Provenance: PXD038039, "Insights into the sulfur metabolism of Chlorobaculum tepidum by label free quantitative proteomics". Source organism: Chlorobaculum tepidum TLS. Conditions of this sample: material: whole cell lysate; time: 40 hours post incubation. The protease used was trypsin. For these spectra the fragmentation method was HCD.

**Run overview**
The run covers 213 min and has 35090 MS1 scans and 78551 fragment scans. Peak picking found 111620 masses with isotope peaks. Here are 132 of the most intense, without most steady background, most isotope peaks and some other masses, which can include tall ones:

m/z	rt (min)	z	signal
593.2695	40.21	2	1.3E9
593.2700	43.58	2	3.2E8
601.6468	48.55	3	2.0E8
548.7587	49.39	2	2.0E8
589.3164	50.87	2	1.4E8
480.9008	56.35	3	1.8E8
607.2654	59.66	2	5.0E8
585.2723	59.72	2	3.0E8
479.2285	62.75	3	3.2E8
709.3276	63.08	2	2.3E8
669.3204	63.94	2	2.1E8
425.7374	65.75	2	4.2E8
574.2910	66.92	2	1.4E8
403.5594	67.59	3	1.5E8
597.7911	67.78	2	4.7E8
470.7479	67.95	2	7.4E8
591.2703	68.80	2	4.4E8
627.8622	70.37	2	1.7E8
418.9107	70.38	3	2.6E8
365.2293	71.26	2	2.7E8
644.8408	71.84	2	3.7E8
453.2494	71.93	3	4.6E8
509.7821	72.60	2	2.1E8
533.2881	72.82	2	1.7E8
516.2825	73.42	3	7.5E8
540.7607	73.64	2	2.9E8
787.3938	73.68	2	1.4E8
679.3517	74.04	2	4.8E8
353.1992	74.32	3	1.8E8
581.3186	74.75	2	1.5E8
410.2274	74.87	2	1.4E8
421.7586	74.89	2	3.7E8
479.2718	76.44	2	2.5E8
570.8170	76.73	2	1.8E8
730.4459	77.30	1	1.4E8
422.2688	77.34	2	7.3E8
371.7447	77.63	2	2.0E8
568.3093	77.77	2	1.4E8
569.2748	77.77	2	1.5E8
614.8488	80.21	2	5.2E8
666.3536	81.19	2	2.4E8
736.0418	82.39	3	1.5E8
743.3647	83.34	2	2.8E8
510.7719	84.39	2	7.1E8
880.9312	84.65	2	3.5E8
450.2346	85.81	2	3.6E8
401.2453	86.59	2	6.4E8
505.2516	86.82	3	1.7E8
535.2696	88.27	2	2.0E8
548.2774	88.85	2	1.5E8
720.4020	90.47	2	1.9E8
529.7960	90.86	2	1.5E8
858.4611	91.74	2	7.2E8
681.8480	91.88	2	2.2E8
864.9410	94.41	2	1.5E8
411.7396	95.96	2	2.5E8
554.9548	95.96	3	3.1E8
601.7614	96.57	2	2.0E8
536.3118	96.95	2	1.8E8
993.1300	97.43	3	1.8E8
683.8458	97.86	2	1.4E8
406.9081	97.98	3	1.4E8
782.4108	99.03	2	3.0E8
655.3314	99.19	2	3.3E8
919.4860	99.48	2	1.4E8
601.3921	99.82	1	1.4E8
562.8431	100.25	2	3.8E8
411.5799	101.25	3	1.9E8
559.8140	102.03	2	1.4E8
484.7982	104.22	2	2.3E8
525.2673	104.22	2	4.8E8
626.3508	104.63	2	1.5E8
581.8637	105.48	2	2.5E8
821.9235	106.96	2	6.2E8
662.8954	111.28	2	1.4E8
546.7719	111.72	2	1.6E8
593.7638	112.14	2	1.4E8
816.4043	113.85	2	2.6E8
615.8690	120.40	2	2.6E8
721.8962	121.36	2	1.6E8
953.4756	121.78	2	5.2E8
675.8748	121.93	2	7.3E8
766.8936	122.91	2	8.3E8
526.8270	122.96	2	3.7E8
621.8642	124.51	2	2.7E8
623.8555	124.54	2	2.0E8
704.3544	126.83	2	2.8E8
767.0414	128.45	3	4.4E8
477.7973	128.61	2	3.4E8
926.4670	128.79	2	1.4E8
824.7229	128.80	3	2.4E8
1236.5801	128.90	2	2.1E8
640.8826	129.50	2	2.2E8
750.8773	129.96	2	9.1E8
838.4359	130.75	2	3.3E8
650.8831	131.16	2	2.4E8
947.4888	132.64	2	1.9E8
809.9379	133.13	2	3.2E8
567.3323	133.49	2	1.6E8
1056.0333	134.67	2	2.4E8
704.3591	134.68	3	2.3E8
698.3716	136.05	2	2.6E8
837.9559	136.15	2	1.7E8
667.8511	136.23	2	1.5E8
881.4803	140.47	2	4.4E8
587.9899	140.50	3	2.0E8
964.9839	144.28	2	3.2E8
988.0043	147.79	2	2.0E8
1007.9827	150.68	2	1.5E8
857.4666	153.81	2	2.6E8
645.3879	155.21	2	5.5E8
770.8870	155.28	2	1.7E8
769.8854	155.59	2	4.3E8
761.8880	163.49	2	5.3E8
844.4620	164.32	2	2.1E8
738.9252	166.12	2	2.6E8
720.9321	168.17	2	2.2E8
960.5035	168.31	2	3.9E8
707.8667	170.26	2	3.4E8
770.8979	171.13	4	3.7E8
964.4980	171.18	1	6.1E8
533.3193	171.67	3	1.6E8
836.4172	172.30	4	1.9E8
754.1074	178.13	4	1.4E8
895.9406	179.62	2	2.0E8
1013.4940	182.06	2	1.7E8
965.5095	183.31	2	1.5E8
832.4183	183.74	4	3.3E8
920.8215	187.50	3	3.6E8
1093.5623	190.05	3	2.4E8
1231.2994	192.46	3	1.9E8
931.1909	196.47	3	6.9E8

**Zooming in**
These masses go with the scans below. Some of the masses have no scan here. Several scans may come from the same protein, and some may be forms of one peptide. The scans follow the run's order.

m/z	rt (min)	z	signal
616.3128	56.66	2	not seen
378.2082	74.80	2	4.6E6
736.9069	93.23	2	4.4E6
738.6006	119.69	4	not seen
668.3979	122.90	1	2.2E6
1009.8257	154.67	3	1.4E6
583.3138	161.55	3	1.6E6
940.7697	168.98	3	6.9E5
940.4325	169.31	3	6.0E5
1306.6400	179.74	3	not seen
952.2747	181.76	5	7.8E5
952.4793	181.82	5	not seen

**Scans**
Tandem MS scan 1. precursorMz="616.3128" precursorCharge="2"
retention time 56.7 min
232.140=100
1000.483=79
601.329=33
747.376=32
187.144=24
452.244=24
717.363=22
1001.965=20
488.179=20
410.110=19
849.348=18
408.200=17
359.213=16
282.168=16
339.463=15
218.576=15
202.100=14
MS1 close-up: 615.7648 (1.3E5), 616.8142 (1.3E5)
Ion assignments:
232.140: y2 +GR
747.376: y7
452.244: y8(2+) +R
1000.483: b9
Best hit: VNDRGPFVDGR
Confidence: 90%
Runners-up: none

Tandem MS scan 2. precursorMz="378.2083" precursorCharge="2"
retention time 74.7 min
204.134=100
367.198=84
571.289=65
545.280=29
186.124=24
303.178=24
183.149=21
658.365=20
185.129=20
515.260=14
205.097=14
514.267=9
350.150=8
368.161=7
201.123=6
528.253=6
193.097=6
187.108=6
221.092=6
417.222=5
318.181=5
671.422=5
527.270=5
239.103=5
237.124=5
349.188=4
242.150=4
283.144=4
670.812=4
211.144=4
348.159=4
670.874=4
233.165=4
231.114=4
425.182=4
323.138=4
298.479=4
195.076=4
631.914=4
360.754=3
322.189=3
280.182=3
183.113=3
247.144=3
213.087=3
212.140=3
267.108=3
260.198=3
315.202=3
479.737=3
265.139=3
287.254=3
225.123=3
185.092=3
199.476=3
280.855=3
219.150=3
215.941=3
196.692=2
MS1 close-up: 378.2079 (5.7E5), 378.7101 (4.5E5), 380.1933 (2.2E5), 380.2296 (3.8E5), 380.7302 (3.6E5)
Ion assignments:
204.134: y2 +GK
367.198: y3 +Y
514.267: y4 +F
571.289: y5 +G
185.129: b2 +AL
242.150: b3 +G
186.124: y2-H2O
187.108: y2-NH3
349.188: y3-H2O
193.097: internal YG-CO
205.097: internal GF
221.092: internal YG
318.181: internal LGF
368.161: internal GFY
425.182: internal GFYG
Best hit: ALGFYGK
Confidence: 98%
Runners-up: none

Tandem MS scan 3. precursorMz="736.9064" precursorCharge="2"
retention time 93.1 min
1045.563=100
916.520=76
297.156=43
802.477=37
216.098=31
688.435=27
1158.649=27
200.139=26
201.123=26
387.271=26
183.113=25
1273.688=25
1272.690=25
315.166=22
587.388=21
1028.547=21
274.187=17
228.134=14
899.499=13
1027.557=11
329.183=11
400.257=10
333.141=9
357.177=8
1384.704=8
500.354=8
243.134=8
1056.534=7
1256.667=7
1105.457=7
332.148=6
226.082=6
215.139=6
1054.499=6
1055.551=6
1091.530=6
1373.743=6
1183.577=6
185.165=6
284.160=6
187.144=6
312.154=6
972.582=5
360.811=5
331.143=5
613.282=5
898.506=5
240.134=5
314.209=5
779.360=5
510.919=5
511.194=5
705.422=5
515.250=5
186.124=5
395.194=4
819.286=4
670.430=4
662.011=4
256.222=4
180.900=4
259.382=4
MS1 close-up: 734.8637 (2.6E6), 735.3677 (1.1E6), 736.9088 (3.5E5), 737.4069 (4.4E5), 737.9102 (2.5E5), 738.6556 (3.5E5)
Ion assignments:
274.187: y2 +VR
387.271: y3 +I
500.354: y4 +I
587.388: y5 +S
688.435: y6 +T
802.477: y7 +N
916.520: y8 +N
1045.563: y9 +E
1158.649: y10 +L
1272.690: y11 +N
1373.743: y12 +T
201.123: b2 +VT
315.166: b3 +N
670.430: y6-H2O
898.506: y8-H2O
899.499: y8-NH3
1027.557: y9-H2O
183.113: b2-H2O
297.156: b3-H2O
200.139: internal NL-CO
215.139: internal LE-CO
216.098: internal TN
228.134: internal NL
243.134: internal LE
314.209: internal SII
329.183: internal TNL
357.177: internal NLE
1273.688: y11+i
Best hit: VTNLENNTSIIVR
Confidence: 99%
Runners-up: none

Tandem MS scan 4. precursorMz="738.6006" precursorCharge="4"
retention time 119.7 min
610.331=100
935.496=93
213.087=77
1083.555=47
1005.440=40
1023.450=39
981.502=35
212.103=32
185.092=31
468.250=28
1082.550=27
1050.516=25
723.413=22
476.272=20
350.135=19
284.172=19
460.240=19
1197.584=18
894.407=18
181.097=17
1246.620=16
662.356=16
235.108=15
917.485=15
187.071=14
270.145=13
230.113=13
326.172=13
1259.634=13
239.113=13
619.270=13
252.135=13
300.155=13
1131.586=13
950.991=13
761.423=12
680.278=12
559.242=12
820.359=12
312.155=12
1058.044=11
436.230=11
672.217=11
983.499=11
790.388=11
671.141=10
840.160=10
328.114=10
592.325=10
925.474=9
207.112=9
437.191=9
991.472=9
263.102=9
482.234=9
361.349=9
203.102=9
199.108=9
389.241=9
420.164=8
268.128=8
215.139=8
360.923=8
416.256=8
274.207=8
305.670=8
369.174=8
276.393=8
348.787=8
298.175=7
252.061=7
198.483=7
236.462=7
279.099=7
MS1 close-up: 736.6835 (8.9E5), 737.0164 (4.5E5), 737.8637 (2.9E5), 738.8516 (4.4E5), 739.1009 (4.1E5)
Ion assignments:
284.172: y2 +HK
610.331: y6
305.670: y6(2+)
723.413: y7 +L
935.496: y9 +PD
468.250: y9(2+)
1050.516: y10 +D
1197.584: y11 +F
1023.450: b9
592.325: y6-H2O
917.485: y9-H2O
213.087: b2-H2O
326.172: b3-H2O
820.359: b7-H2O
1005.440: b9-H2O
203.102: a2
181.097: internal PT-H2O
185.092: internal PS
187.071: internal GE
199.108: internal PT
207.112: internal AY-CO
212.103: internal SAA-H2O
215.139: internal TL
230.113: internal SAA
235.108: internal AY
252.135: internal PTA-H2O
263.102: internal FD
270.145: internal PTA
298.175: internal LPS
300.155: internal GEI
328.114: internal DPD
350.135: internal YGE
437.191: internal QHNG
619.270: internal PTAYGE
Best hit: ETLDQHNGQPTAYGEIFDPDLPSAAHK
Confidence: 90%
Runners-up: none

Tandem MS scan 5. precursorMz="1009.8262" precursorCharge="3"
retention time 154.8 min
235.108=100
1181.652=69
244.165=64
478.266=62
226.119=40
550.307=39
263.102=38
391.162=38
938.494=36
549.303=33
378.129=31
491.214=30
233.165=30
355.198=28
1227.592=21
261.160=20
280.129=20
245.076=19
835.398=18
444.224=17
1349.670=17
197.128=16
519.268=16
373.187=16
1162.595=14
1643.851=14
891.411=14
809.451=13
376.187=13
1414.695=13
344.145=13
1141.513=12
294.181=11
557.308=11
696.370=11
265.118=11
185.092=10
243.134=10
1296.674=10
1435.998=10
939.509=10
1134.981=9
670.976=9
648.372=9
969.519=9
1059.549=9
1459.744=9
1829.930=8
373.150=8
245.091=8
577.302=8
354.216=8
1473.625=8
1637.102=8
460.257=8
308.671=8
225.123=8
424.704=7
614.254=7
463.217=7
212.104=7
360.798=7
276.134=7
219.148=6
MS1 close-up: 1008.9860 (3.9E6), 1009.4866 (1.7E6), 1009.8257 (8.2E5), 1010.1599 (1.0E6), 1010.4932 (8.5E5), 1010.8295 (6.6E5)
Ion assignments:
244.165: y2 +PK
1181.652: y10
1296.674: y11 +D
1459.744: y12 +Y
1643.851: y14 +AL
263.102: b2 +DF
391.162: b3 +Q
355.198: y3-H2O
939.509: y8-NH3
245.091: b2-H2O
373.150: b3-H2O
235.108: a2
354.216: internal PQK
373.187: internal PQF
444.224: internal PQFA
460.257: internal QFAL
463.217: internal ALYD
491.214: internal EYTP
557.308: internal PQFAL
696.370: internal PQKDQV
Best hit: DFQIDEYTPQFALYDPQKDQVIEPK
Confidence: 90%
Runners-up: none

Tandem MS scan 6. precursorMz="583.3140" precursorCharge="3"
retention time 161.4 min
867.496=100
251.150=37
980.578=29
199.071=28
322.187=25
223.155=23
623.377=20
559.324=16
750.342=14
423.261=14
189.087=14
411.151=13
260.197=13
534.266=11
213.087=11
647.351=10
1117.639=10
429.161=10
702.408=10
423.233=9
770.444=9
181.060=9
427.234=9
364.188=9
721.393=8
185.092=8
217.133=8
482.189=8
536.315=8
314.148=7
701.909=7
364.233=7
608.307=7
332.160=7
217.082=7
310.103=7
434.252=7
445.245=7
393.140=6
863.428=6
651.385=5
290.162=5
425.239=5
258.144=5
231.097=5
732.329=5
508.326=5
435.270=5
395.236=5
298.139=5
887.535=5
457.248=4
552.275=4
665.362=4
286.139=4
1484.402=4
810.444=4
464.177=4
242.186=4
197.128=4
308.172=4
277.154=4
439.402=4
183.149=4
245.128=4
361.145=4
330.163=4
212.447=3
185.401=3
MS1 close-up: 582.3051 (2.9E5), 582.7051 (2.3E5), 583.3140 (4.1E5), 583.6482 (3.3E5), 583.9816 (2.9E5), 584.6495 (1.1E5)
Ion assignments:
260.197: y2 +LK
423.261: y3 +Y
623.377: y5 +SI
770.444: y6 +F
867.496: y7 +P
434.252: y7(2+)
980.578: y8 +L
1117.639: y9 +H
559.324: y9(2+)
651.385: y11(2+) +AI
701.909: y12(2+) +T
217.082: b2 +ES
242.186: y2-H2O
199.071: b2-H2O
429.161: b4-H2O
750.342: b7-H2O
863.428: b8-H2O
189.087: a2
213.087: internal ET-H2O
217.133: internal PF-CO
223.155: internal IH-CO
231.097: internal ET
245.128: internal PF
251.150: internal IH
277.154: internal IY
314.148: internal PFS-H2O
322.187: internal AIH
332.160: internal PFS
364.188: internal SIY
364.233: internal IHL
423.233: internal TAIH
435.270: internal AIHL
445.245: internal LPFS
608.307: internal PFSIY
721.393: internal PFSIYL
702.408: y12(2+)+i
Best hit: ESETAIHLPFSIYLK
Confidence: 99%
Runners-up: none

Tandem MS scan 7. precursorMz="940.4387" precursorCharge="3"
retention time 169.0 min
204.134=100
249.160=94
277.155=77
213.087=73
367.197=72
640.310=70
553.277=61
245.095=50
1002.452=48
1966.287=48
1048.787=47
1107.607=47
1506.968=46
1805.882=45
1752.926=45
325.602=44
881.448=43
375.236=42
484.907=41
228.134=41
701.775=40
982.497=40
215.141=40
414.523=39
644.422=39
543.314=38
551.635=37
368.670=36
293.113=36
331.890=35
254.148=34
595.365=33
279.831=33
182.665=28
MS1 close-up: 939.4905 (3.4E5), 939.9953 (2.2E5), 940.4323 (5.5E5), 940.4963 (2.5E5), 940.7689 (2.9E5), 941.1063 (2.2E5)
Ion assignments:
204.134: y2 +GK
367.197: y3 +Y
553.277: y4 +W
640.310: y5 +S
881.448: y8 +GLA
982.497: y9 +T
277.155: b2 +LY
249.160: a2
Best hit: LYVPM(+15.99)SFDQVYGYEETGLASWYGK
Confidence: 90%
Runners-up: none

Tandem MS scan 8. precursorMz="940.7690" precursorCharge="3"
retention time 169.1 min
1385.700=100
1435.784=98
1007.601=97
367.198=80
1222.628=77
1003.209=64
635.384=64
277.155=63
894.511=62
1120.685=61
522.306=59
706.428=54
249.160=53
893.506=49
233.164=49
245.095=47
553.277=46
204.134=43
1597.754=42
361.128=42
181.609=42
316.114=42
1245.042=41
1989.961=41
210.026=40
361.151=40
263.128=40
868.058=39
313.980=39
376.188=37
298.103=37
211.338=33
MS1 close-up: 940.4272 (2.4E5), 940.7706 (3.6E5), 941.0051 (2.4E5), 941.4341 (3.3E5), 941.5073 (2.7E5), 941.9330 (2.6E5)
Ion assignments:
204.134: y2 +GK
367.198: y3 +Y
553.277: y4 +W
277.155: b2 +LY
249.160: a2
Best hit: LYVPM(+15.99)SFDQVYGYEETGLASWYGK at M+1
Confidence: 60%
Runners-up: none of these (40%)

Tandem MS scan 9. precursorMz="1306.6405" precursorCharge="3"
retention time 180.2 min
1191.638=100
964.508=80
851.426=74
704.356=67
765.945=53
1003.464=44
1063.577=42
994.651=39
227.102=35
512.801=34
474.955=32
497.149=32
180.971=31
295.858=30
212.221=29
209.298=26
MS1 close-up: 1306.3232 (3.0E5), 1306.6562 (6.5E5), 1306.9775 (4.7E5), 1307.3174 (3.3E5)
Ion assignments: no ion series assigned
Best hit: no reliable match

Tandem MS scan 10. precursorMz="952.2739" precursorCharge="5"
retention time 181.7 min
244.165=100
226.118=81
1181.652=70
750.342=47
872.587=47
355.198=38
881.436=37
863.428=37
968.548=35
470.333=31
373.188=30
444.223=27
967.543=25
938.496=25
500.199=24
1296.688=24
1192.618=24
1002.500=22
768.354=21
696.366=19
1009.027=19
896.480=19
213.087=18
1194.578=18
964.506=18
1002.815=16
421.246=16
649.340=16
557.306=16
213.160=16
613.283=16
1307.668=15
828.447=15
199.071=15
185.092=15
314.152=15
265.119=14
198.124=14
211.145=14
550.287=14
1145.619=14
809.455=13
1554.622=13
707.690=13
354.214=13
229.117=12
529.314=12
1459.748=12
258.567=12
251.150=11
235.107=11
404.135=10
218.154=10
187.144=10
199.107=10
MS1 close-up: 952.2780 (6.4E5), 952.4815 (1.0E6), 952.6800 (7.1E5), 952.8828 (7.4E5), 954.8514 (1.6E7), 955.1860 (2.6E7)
Ion assignments:
244.165: y2 +PK
828.447: y7
1181.652: y10 +PQK
1296.688: y11 +D
1459.748: y12 +Y
1009.027: y17(2+)
768.354: b7
881.436: b8 +L
355.198: y3-H2O
199.071: b2-H2O
500.199: b5-H2O
613.283: b6-H2O
750.342: b7-H2O
863.428: b8-H2O
1194.578: b11-H2O
1307.668: b12-H2O
185.092: internal DP-CO
198.124: internal PQ-CO
199.107: internal TP
211.145: internal LP
213.087: internal DP
213.160: internal VI
226.118: internal PQ
229.117: internal ID
235.107: internal FS
251.150: internal IH
265.119: internal YT
354.214: internal PQK
696.366: internal PQKDQV
Best hit: ESETAIHLPFSIYLKDFQIDEYTPQ(+0.98)FALYDPQKDQVIEPK
Confidence: 45%
Runners-up: ESETAIHLPFSIYLKDFQ(+0.98)IDEYTPQFALYDPQKDQVIEPK (10%); ESETAIHLPFSIYLKDFQIDEYTPQFALYDPQKDQVIEPK at M+1 (5%); none of these (40%)
The extra dalton could be deamidation or an isotope peak.

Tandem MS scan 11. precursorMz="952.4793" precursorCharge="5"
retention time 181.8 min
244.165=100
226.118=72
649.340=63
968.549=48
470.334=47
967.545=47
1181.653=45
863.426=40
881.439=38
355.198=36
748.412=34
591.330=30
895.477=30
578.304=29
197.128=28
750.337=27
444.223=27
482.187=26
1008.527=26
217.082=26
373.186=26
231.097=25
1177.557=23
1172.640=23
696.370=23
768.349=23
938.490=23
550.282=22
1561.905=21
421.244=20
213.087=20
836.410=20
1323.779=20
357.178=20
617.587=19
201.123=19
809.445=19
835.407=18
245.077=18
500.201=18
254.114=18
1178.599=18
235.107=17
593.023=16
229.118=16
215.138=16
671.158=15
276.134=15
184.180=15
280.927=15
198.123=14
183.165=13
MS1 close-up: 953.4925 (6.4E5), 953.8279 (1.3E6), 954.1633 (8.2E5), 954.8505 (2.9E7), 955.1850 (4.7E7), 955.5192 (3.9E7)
Ion assignments:
244.165: y2 +PK
1181.653: y10
591.330: y10(2+)
1008.527: y17(2+)
217.082: b2 +ES
768.349: b7
881.439: b8 +L
355.198: y3-H2O
500.201: b5-H2O
750.337: b7-H2O
863.426: b8-H2O
357.178: internal QID
373.186: internal PQF
444.223: internal PQFA
696.370: internal PQKDQV
Best hit: ESETAIHLPFSIYLKDFQIDEYTPQFALYDPQKDQVIEPK at M+2
Confidence: 55%
Runners-up: ESETAIHLPFSIYLKDFQ(+0.98)IDEYTPQFALYDPQKDQVIEPK at M+1 (5%); none of these (40%)
The extra dalton could be deamidation or an isotope peak.

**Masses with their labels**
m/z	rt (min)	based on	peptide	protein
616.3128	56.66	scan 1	VNDRGPFVDGR	rlpA-2
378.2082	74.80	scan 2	ALGFYGK	rlpA-2
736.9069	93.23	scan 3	VTNLENNTSIIVR	rlpA-2
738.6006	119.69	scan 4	ETLDQHNGQPTAYGEIFDPDLPSAAHK	rlpA-2
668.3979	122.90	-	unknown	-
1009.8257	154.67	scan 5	DFQIDEYTPQFALYDPQKDQVIEPK	ResB-like domain-containing protein (Q8KC66)
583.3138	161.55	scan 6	ESETAIHLPFSIYLK	ResB-like domain-containing protein (Q8KC66)
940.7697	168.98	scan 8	LYVPM(+15.99)SFDQVYGYEETGLASWYGK at M+1 (uncertain)	rlpA-2, if the peptide is right
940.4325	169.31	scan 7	LYVPM(+15.99)SFDQVYGYEETGLASWYGK	rlpA-2
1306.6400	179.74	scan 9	unknown	-
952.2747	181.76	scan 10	ESETAIHLPFSIYLKDFQIDEYTPQ(+0.98)FALYDPQKDQVIEPK (only a guess)	ResB-like domain-containing protein (Q8KC66), if the peptide is right
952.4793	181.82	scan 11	ESETAIHLPFSIYLKDFQIDEYTPQFALYDPQKDQVIEPK at M+2 (uncertain)	ResB-like domain-containing protein (Q8KC66), if the peptide is right

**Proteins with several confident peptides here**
- Scans 1, 2, 3, 4 and 7: 5 peptides of Probable endolytic peptidoglycan transglycosylase RlpA (rlpA-2, Q8KA94). These scans cover residues 57-107, 117-140 and 151-157 of its 169 residues. Scan 8 may belong here too.
- Scans 5 and 6: 2 peptides of ResB-like domain-containing protein (CT1560, Q8KC66). These scans cover residues 196-235 of its 414 residues. Scans 10 and 11 may belong here too.